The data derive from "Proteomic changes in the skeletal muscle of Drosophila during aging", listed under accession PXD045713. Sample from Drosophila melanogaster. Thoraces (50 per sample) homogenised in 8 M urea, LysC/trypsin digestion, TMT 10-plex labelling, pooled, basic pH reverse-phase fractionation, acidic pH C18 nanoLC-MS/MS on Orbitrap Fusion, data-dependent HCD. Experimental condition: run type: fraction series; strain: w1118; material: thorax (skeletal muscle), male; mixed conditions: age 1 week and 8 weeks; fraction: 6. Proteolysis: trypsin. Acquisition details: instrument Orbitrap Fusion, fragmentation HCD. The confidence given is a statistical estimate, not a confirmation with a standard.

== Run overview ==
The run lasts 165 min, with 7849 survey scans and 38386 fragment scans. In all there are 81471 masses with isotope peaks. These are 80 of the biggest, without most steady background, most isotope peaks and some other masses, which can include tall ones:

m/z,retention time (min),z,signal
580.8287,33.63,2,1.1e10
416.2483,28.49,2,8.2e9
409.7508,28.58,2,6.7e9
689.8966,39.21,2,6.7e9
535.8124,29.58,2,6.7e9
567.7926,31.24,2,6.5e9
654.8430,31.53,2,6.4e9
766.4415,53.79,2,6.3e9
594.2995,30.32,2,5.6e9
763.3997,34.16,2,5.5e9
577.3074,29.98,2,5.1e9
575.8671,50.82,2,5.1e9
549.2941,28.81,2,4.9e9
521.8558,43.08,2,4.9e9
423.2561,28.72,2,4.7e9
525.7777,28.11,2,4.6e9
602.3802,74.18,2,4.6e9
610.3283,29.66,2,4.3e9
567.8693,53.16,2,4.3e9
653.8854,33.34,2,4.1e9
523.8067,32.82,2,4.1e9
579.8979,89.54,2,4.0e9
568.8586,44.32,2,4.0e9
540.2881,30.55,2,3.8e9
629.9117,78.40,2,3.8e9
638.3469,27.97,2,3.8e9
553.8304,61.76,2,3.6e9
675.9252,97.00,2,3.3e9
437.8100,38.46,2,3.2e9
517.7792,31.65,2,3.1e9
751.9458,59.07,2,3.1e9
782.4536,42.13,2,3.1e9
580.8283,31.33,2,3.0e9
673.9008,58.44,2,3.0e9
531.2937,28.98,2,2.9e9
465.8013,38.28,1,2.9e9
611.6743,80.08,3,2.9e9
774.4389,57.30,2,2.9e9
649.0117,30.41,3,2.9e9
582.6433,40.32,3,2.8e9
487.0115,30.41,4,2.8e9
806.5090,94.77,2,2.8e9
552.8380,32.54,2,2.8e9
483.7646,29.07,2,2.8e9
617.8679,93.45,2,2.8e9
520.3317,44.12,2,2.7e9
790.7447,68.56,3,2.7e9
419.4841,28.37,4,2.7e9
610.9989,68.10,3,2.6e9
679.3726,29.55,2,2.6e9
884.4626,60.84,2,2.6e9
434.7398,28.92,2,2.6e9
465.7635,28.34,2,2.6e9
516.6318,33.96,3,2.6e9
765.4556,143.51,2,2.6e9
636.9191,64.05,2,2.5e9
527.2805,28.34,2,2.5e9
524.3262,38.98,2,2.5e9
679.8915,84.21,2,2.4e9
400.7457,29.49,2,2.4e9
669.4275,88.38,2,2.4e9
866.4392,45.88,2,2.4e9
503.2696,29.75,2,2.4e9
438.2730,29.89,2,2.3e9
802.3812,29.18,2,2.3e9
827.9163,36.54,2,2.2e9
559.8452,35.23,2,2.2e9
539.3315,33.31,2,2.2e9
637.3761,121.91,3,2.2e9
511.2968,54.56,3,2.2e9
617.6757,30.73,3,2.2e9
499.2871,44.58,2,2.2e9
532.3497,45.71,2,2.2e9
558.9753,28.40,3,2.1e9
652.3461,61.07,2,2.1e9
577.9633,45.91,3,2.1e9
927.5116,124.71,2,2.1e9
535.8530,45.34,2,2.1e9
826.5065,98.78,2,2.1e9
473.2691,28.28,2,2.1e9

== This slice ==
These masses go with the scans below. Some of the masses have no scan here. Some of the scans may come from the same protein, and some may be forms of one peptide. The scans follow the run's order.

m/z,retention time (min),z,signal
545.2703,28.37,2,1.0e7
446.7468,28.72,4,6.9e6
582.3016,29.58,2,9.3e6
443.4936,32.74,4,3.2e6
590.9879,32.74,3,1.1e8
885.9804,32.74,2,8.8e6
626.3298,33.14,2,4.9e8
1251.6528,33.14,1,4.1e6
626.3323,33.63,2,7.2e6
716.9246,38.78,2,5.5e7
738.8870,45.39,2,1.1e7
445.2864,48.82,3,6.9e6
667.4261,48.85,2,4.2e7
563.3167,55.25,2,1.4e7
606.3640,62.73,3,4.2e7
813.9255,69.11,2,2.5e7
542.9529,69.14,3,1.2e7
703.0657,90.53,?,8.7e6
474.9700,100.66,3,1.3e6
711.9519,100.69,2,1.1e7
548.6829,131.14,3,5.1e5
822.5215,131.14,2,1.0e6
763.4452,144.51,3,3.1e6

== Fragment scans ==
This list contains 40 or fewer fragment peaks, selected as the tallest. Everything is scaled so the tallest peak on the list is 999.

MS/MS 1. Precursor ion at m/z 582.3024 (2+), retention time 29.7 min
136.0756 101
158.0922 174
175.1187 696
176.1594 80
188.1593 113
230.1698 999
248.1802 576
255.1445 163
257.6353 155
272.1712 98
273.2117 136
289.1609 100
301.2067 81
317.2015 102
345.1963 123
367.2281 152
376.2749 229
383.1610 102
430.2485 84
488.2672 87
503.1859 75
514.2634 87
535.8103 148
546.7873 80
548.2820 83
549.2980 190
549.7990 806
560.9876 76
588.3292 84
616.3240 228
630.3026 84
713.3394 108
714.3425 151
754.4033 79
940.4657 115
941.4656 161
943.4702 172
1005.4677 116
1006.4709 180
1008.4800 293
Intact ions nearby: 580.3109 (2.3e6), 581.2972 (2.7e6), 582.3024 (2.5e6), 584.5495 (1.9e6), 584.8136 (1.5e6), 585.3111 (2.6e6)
Top candidate: (tmt)-SGNQPFER (confidence 65%); else something else (confidence 35%)
Protein: E3 ubiquitin-protein ligase Ubr3 (Ubr3, Q9W3M3), if the peptide is right
Annotation: y1-NH3 (158.09) | y1 (175.12) | intact tag (230.17) | b1 (317.20) | b3 (488.27) | y4 (548.28) | a4 (588.33) | b4 (616.32)

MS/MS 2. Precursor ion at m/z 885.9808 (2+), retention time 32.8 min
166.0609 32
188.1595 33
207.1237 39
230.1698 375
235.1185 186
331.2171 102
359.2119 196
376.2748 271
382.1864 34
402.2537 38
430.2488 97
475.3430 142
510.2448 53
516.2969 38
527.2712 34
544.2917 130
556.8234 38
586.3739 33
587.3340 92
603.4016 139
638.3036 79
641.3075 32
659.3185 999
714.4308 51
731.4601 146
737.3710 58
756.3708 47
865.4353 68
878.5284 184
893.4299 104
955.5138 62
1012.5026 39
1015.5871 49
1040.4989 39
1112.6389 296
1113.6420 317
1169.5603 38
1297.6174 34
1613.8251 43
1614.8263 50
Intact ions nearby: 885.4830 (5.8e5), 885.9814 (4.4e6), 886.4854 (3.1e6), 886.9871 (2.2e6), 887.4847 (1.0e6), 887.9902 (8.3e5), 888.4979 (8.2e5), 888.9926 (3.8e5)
Top candidate: (tmt)-EANDPHFQQVK(tmt) (confidence 99%)
Protein: LD29322p (Dmel\CG8507, Q9VH64)
Annotation: internal PH-CO (207.12) | intact tag (230.17) | internal PH (235.12) | a1 (331.22) | b1 (359.21) | y1 (376.27) | internal PHF (382.19) | a2 (402.25) | b2 (430.25) | y2 (475.34) | internal PHFQ (510.24) | a3 (516.30) | b3 (544.29) | y7++ (556.82) | y3-NH3 (586.37) | y3 (603.40) | internal PHFQQ (638.30) | b4-H2O (641.31) | b4 (659.32) | y4-NH3 (714.43) | y4 (731.46) | internal PHFQQV (737.37) | b5 (756.37) | a6 (865.44) | y5 (878.53) | b6 (893.43) | a7 (1012.50) | y6 (1015.59) | b7 (1040.50) | y7 (1112.64) | y7 isotope (1113.64)

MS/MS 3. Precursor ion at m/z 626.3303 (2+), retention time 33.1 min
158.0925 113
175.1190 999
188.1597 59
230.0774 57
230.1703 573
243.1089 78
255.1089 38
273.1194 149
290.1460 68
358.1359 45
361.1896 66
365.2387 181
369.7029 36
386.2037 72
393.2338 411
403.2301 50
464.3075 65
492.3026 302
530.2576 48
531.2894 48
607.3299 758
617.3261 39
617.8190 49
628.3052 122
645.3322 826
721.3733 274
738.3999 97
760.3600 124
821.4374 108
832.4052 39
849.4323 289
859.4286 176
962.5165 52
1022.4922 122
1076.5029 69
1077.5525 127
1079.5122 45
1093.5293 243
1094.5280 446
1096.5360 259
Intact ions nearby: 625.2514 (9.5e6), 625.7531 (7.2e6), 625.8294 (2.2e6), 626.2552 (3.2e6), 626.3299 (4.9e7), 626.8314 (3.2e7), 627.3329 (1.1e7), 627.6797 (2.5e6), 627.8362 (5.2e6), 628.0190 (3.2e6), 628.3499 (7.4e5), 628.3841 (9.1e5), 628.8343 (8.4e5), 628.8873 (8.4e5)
Top candidate: (tmt)-YVDNQLDR (confidence 99%)
Protein: RE45833p (Fundc1, Q9VL16)
Annotation: y1-NH3 (158.09) | y1 (175.12) | internal DN (230.08) | intact tag (230.17) | internal NQ (243.11) | y2-NH3 (273.12) | y2 (290.15) | internal DNQ (358.14) | a1 (365.24) | y3-NH3 (386.20) | b1 (393.23) | y3 (403.23) | a2 (464.31) | b2 (492.30) | y4 (531.29) | b3 (607.33) | parent-H2O++ (617.33) | parent-NH3++ (617.82) | y5-NH3 (628.31) | y5 (645.33) | b4 (721.37) | y6 (760.36) | a5 (821.44) | b5-NH3 (832.41) | b5 (849.43) | y7 (859.43) | b6 (962.52) | b7 (1077.55)

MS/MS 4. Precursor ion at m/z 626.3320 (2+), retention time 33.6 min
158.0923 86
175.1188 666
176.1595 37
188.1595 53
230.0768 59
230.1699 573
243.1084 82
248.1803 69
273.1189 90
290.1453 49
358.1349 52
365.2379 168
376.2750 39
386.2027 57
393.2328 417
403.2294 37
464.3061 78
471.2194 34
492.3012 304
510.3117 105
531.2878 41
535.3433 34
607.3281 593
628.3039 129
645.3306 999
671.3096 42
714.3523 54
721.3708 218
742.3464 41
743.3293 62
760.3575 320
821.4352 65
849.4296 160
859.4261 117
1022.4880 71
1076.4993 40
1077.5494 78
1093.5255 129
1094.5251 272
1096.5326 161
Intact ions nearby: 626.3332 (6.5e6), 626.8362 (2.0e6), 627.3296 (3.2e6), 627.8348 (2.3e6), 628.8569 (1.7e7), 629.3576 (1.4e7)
Same precursor as scan 3. Shared peaks include scan 3's b7, y1, y2, y3, y4, y5, y6 and y7.
Top candidate: (tmt)-YVDNQLDR (confidence 99%)
Protein: RE45833p (Fundc1, Q9VL16)
Annotation: y1-NH3 (158.09) | y1 (175.12) | internal DN (230.08) | intact tag (230.17) | internal NQ (243.11) | y2-NH3 (273.12) | y2 (290.15) | internal DNQ (358.13) | a1 (365.24) | y3-NH3 (386.20) | b1 (393.23) | y3 (403.23) | a2 (464.31) | internal DNQL (471.22) | b2 (492.30) | y4 (531.29) | b3 (607.33) | y5-NH3 (628.30) | y5 (645.33) | b4 (721.37) | y6-H2O (742.35) | y6-NH3 (743.33) | y6 (760.36) | a5 (821.44) | b5 (849.43) | y7 (859.43) | b7 (1077.55)

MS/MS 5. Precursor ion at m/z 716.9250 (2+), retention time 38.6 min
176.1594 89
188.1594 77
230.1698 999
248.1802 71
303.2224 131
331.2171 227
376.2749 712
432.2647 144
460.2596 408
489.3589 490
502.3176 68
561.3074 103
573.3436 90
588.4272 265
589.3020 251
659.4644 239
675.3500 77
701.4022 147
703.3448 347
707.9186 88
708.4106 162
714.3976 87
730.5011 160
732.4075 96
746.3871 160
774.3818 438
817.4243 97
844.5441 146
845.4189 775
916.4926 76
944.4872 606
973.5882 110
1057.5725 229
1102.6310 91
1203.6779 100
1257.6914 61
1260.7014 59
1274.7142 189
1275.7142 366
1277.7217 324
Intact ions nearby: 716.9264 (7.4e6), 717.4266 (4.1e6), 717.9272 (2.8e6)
Top candidate: (tmt)-TEENAAVIK(tmt) (confidence 99%)
Protein: NAD(+) hydrolase sarm1 (Sarm, Q6IDD9)
Annotation: intact tag (230.17) | a1 (303.22) | b1 (331.22) | y1 (376.27) | a2 (432.26) | b2 (460.26) | y2 (489.36) | a3 (561.31) | y3 (588.43) | b3 (589.30) | y4 (659.46) | a4 (675.35) | b4 (703.34) | parent-H2O++ (707.92) | parent-NH3++ (708.41) | y5 (730.50) | a5 (746.39) | b5 (774.38) | a6 (817.42) | y6 (844.54) | b6 (845.42) | a7 (916.49) | b7 (944.49) | y7 (973.59) | b8 (1057.57) | y8 (1102.63)

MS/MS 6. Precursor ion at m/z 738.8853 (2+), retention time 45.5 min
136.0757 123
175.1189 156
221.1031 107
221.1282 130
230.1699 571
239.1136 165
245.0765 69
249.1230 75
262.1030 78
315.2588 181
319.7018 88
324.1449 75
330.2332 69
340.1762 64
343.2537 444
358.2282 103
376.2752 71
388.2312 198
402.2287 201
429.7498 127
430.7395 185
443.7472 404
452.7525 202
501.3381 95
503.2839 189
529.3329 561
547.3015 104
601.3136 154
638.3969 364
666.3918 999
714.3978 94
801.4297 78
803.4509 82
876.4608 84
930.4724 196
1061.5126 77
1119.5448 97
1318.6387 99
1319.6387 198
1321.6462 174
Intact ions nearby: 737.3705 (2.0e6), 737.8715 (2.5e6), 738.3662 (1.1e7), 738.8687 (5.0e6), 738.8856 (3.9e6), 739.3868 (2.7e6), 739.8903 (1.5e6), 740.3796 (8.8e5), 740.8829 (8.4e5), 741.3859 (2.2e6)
Top candidate: (tmt)-QNELSEMQIR (confidence 99%)
Protein: Dynactin subunit 1 (DCTN1-p150, P13496)
Annotation: y1 (175.12) | intact tag (230.17) | a1 (330.23) | b1 (358.23) | y4 (547.30) | b3 (601.31) | b4 (714.40) | b5 (801.43) | y7 (876.46) | b6 (930.47) | b7 (1061.51) | y9 (1119.54)

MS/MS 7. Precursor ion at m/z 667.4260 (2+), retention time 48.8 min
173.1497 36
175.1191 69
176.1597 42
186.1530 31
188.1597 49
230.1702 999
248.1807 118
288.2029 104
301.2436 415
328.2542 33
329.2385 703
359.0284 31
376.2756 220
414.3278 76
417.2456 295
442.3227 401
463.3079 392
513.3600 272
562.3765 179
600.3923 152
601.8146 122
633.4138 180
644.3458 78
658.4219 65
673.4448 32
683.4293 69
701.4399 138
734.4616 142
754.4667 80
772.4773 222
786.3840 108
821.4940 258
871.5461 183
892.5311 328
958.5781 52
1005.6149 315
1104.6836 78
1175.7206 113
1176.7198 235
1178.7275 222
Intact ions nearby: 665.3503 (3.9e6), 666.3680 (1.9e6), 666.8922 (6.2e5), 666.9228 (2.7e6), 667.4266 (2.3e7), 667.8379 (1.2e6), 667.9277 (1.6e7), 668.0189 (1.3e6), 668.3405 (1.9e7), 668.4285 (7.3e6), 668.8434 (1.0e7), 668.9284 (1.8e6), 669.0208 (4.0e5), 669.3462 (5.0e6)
Top candidate: (tmt)-VIASTAVSK(tmt) (confidence 99%)
Protein: RH07059p (Eb1, Q6NNE2)
Annotation: intact tag (230.17) | a1 (301.24) | b1 (329.24) | y1 (376.28) | a2 (414.33) | b2 (442.32) | y2 (463.31) | b3 (513.36) | y3 (562.38) | b4 (600.39) | y4 (633.41) | parent-H2O++ (658.42) | a5 (673.44) | b5-H2O (683.43) | b5 (701.44) | y5 (734.46) | b6-H2O (754.47) | b6 (772.48) | y6 (821.49) | b7 (871.55) | y7 (892.53) | b8 (958.58) | y8 (1005.61)

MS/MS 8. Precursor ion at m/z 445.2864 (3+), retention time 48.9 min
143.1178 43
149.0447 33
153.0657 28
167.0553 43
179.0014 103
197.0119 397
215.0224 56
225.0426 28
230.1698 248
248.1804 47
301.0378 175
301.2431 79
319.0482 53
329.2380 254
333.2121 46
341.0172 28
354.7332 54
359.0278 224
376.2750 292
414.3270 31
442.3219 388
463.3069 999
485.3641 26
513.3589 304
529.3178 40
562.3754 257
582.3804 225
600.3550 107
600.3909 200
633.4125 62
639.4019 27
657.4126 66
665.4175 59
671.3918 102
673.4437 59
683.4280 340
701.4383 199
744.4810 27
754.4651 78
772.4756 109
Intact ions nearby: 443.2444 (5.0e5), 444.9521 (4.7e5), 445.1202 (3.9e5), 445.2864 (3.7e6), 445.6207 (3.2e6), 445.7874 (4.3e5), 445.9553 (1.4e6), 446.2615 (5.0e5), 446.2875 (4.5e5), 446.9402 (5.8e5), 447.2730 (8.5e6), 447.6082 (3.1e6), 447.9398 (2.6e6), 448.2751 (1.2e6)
Same neutral mass as scan 7, in a different charge state and at about the same time. Recurring here: that scan's b3, b4, b5, b6, y1, y2, y3 and y4.
Top candidate: (tmt)-VIASTAVSK(tmt) (confidence 99%)
Protein: RH07059p (Eb1, Q6NNE2)
Annotation: intact tag (230.17) | a1 (301.24) | b1 (329.24) | y1 (376.28) | a2 (414.33) | b2 (442.32) | y2 (463.31) | a3 (485.36) | b3 (513.36) | y3 (562.38) | b4-H2O (582.38) | b4 (600.39) | y4 (633.41) | a5 (673.44) | b5-H2O (683.43) | b5 (701.44) | a6 (744.48) | b6-H2O (754.47) | b6 (772.48)

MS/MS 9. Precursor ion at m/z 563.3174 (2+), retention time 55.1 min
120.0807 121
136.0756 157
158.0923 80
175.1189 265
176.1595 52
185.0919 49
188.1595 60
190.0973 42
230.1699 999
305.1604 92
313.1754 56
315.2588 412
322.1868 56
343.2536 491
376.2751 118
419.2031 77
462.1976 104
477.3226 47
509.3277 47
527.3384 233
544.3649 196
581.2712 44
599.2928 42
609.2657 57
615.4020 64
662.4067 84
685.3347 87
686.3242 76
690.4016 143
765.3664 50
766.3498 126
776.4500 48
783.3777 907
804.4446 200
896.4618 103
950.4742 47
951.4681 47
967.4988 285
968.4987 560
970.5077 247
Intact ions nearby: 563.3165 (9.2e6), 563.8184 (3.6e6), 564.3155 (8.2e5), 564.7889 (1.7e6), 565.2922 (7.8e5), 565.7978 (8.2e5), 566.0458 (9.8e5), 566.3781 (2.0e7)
Top candidate: (tmt)-LPSYNFR (confidence 99%)
Protein: LYR motif-containing protein 4 homolog (bcn92, O46098)
Annotation: Imm-F (120.08) | Imm-Y (136.08) | y1-NH3 (158.09) | y1 (175.12) | internal PS (185.09) | intact tag (230.17) | y2-NH3 (305.16) | a1 (315.26) | y2 (322.19) | b1 (343.25) | y3-NH3 (419.20) | internal PSYN (462.20) | b3-H2O (509.33) | b3 (527.34) | y4 (599.29) | internal PSYNF (609.27) | a4 (662.41) | y5 (686.32) | b4 (690.40) | y6-H2O (765.37) | y6-NH3 (766.35) | a5 (776.45) | y6 (783.38) | b5 (804.44)

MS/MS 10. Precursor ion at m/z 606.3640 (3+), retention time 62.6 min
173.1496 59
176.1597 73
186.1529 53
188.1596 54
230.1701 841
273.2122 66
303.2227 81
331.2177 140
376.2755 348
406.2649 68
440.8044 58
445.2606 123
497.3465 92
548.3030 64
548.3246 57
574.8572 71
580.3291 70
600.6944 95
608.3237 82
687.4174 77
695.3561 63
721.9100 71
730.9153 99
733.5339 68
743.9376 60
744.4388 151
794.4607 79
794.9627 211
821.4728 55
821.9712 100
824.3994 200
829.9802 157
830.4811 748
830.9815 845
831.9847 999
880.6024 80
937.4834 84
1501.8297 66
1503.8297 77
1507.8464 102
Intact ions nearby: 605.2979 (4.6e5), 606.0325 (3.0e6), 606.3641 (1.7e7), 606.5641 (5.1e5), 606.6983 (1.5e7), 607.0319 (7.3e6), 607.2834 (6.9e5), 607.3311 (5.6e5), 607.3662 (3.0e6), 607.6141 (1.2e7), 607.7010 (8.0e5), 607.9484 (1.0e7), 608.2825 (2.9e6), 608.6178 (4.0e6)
Top candidate: (tmt)-TNYSEIFK(tmt)K(tmt) (confidence 99%)
Protein: RE45833p (Fundc1, Q9VL16)
Annotation: intact tag (230.17) | a1 (303.22) | b1 (331.22) | y1 (376.28) | y3++ (440.80) | b2 (445.26) | y4++ (497.35) | a3 (580.33) | parent-NH3+++ (600.69) | b3 (608.32) | b4 (695.36) | y2 (733.53) | y8++ (743.94) | b5 (824.40) | y3 (880.60) | b6 (937.48)

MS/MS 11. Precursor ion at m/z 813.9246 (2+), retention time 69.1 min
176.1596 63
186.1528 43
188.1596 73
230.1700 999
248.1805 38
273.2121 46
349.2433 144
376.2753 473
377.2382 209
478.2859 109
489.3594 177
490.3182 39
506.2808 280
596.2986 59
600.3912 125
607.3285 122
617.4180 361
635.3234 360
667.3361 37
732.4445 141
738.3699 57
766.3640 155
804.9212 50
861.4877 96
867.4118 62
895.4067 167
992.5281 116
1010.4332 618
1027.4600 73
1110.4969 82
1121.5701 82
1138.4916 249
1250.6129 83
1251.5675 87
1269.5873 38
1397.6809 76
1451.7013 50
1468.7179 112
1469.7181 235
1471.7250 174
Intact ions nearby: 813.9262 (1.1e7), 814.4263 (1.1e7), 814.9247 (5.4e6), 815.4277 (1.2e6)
Top candidate: (tmt)-FEEMEDQLK(tmt) (confidence 99%)
Protein: LD29322p (Dmel\CG8507, Q9VH64)
Annotation: intact tag (230.17) | a1 (349.24) | y1 (376.28) | b1 (377.24) | a2 (478.29) | y2 (489.36) | b2 (506.28) | y3-NH3 (600.39) | a3 (607.33) | y3 (617.42) | b3 (635.32) | y4 (732.44) | a4 (738.37) | b4 (766.36) | parent-H2O++ (804.92) | y5 (861.49) | a5 (867.41) | b5 (895.41) | y6 (992.53) | b6 (1010.43) | a7 (1110.50) | y7 (1121.57) | b7 (1138.49) | y8 (1250.61) | b8 (1251.57)

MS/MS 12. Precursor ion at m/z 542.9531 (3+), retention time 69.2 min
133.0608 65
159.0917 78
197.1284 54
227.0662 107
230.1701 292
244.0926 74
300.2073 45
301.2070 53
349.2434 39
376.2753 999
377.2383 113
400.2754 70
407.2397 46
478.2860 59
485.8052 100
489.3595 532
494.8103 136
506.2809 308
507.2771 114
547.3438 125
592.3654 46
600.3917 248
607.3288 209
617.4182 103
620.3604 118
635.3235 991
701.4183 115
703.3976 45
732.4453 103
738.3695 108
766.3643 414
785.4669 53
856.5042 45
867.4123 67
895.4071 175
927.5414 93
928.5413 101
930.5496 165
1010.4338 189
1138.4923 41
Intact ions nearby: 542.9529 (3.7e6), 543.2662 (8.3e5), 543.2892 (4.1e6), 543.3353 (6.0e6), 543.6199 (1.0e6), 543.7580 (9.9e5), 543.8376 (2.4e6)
The same neutral mass as scan 11, at another charge and at about the same time. Shared peaks include scan 11's b4, b5, b6, b7, y1, y2, y3 and y4.
Top candidate: (tmt)-FEEMEDQLK(tmt) (confidence 99%)
Protein: LD29322p (Dmel\CG8507, Q9VH64)
Annotation: intact tag (230.17) | internal DQ (244.09) | a1 (349.24) | y1 (376.28) | b1 (377.24) | a2 (478.29) | y2 (489.36) | b2 (506.28) | y3-NH3 (600.39) | a3 (607.33) | y3 (617.42) | b3 (635.32) | y4 (732.45) | a4 (738.37) | b4 (766.36) | a5 (867.41) | b5 (895.41) | b6 (1010.43) | b7 (1138.49)

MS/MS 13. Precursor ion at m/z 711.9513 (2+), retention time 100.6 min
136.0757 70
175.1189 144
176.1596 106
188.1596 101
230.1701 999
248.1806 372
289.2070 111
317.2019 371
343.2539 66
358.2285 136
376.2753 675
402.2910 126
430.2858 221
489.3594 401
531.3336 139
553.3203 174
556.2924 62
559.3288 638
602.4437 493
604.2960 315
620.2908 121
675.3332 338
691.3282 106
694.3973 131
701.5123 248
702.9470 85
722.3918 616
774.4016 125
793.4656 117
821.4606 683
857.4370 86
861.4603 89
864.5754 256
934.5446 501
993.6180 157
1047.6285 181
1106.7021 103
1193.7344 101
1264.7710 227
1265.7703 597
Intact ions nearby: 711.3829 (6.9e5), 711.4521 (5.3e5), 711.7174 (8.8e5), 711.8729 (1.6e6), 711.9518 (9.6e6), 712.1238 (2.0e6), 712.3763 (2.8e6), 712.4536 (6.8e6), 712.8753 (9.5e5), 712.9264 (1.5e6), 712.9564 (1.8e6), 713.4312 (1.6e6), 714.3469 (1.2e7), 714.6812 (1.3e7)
Top candidate: (tmt)-SLEYVLLK(tmt) (confidence 99%)
Protein: RH02303p (Dmel\CG9837, Q9VHK9)
Annotation: Imm-Y (136.08) | intact tag (230.17) | a1 (289.21) | b1 (317.20) | y1 (376.28) | a2 (402.29) | b2 (430.29) | y2 (489.36) | a3 (531.33) | b3 (559.33) | y3 (602.44) | a4 (694.40) | y4 (701.51) | parent-H2O++ (702.95) | b4 (722.39) | a5 (793.47) | b5 (821.46) | y5 (864.58) | b6 (934.54) | y6 (993.62) | b7 (1047.63) | y7 (1106.70)

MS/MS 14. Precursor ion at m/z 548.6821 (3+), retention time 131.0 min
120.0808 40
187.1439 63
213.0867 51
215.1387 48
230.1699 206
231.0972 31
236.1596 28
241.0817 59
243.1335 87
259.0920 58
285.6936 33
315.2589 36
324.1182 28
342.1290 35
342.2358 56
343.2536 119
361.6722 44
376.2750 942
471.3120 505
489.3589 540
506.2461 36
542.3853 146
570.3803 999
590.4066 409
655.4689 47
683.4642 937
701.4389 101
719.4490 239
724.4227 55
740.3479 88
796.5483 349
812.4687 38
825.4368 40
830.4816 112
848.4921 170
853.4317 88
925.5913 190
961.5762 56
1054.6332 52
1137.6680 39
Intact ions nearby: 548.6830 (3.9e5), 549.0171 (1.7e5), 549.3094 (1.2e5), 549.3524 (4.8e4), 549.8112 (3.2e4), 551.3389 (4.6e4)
Top candidate: (tmt)-IQVLLEETLK(tmt) (confidence 99%)
Protein: Nuclear receptor-binding protein homolog (Madm, Q9Y0Y6)
Annotation: internal TL-CO (187.14) | internal ET-H2O (213.09) | internal TL (215.14) | intact tag (230.17) | internal ET (231.10) | internal EE-H2O (241.08) | internal LE (243.13) | internal EE (259.09) | a1 (315.26) | b1 (343.25) | y1 (376.28) | b2 (471.31) | y2 (489.36) | a3 (542.39) | b3 (570.38) | y3 (590.41) | a4 (655.47) | b4 (683.46) | y4-H2O (701.44) | y4 (719.45) | b5 (796.55) | y5-H2O (830.48) | y5 (848.49) | b6 (925.59) | y6 (961.58) | b7 (1054.63) | b8-H2O (1137.67)

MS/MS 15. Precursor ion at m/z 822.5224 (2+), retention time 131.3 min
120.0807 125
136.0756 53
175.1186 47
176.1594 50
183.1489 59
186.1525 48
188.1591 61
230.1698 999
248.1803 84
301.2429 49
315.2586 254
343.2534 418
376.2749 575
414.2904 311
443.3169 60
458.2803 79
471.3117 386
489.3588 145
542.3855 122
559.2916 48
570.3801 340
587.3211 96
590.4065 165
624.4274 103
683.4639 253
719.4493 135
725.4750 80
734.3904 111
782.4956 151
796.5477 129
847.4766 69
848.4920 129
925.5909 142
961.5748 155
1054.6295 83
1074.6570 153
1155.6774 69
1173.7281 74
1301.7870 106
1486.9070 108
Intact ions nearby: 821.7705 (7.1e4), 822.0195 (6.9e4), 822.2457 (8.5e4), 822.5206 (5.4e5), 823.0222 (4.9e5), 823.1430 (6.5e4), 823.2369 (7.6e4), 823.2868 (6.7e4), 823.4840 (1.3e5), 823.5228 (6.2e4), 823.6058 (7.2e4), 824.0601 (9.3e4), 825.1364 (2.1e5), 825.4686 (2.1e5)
The same neutral mass as scan 14, at another charge and at about the same time. The peaks in common include that scan's b6, b7, y1, y2, y3, y4, y5 and y6.
Top candidate: (tmt)-IQVLLEETLK(tmt) (confidence 99%)
Protein: Nuclear receptor-binding protein homolog (Madm, Q9Y0Y6)
Annotation: intact tag (230.17) | a1 (315.26) | b1 (343.25) | y1 (376.27) | a2 (443.32) | b2 (471.31) | y2 (489.36) | a3 (542.39) | b3 (570.38) | y3 (590.41) | b4 (683.46) | y4 (719.45) | b5 (796.55) | y5 (848.49) | b6 (925.59) | y6 (961.57) | b7 (1054.63) | y7 (1074.66) | b8 (1155.68) | y8 (1173.73) | y9 (1301.79)

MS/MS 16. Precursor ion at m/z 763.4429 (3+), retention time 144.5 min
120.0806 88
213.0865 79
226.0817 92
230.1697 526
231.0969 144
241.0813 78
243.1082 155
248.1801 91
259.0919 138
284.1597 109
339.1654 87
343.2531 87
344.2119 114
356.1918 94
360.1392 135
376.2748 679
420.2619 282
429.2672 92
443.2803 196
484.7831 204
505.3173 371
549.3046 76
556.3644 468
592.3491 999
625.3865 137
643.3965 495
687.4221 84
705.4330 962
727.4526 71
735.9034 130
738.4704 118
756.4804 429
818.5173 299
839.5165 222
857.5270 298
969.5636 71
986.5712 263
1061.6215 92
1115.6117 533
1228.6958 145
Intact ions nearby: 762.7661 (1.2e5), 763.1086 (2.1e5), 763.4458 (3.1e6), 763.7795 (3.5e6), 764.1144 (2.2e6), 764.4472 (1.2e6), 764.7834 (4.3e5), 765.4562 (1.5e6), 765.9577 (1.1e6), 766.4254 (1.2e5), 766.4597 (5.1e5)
Top candidate: (tmt)-NVLSLTEELNQLLSEK(tmt) (confidence 99%)
Protein: Discs large 5, isoform A (Dlg5, Q9VKG8)
Annotation: internal TE-H2O (213.09) | intact tag (230.17) | internal TE (231.10) | internal EE-H2O (241.08) | internal NQ (243.11) | internal EE (259.09) | b1 (344.21) | internal LNQ (356.19) | internal TEE (360.14) | y1 (376.27) | b2 (443.28) | y2 (505.32) | b3 (556.36) | y3 (592.35) | b4-H2O (625.39) | b4 (643.40) | y4-H2O (687.42) | y4 (705.43) | b5-H2O (738.47) | b5 (756.48) | y5 (818.52) | b6-H2O (839.52) | b6 (857.53) | b7 (986.57) | b8 (1115.61) | b9 (1228.70)

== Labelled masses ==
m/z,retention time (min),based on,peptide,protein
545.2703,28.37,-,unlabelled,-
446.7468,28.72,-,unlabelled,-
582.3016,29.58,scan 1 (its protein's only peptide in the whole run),(tmt)-SGNQPFER (uncertain),"Ubr3, if the peptide is right (rests on one peptide)"
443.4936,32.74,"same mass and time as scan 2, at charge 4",(tmt)-EANDPHFQQVK(tmt),LD29322p (Q9VH64)
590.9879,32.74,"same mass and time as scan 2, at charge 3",(tmt)-EANDPHFQQVK(tmt),LD29322p (Q9VH64)
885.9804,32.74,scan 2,(tmt)-EANDPHFQQVK(tmt),LD29322p (Q9VH64)
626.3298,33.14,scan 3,(tmt)-YVDNQLDR,Fundc1
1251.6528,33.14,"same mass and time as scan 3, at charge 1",(tmt)-YVDNQLDR,Fundc1
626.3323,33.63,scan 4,(tmt)-YVDNQLDR,Fundc1
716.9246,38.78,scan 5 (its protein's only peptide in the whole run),(tmt)-TEENAAVIK(tmt),Sarm (rests on one peptide)
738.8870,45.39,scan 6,(tmt)-QNELSEMQIR,DCTN1-p150
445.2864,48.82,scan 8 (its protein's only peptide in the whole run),(tmt)-VIASTAVSK(tmt),Eb1 (rests on one peptide)
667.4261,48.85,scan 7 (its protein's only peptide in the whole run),(tmt)-VIASTAVSK(tmt),Eb1 (rests on one peptide)
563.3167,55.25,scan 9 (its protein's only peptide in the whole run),(tmt)-LPSYNFR,bcn92 (rests on one peptide)
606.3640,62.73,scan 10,(tmt)-TNYSEIFK(tmt)K(tmt),Fundc1
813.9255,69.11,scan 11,(tmt)-FEEMEDQLK(tmt),LD29322p (Q9VH64)
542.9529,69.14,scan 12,(tmt)-FEEMEDQLK(tmt),LD29322p (Q9VH64)
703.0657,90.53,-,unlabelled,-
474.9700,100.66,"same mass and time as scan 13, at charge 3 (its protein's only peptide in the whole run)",(tmt)-SLEYVLLK(tmt),RH02303p (Q9VHK9) (rests on one peptide)
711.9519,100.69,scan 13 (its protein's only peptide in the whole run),(tmt)-SLEYVLLK(tmt),RH02303p (Q9VHK9) (rests on one peptide)
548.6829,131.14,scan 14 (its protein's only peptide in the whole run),(tmt)-IQVLLEETLK(tmt),Madm (rests on one peptide)
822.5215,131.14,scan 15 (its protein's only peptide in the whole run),(tmt)-IQVLLEETLK(tmt),Madm (rests on one peptide)
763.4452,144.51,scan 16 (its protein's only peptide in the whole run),(tmt)-NVLSLTEELNQLLSEK(tmt),Dlg5 (rests on one peptide)

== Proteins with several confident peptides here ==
- Scans 2, 11 and 12: 2 peptides of LD29322p (Dmel\CG8507, Q9VH64). These scans cover residues 35-45 and 348-356 of its 379 residues.
- Scans 3, 4 and 10: 2 peptides of RE45833p (Fundc1, Q9VL16). These scans cover residues 2-10 and 100-107 of its 156 residues.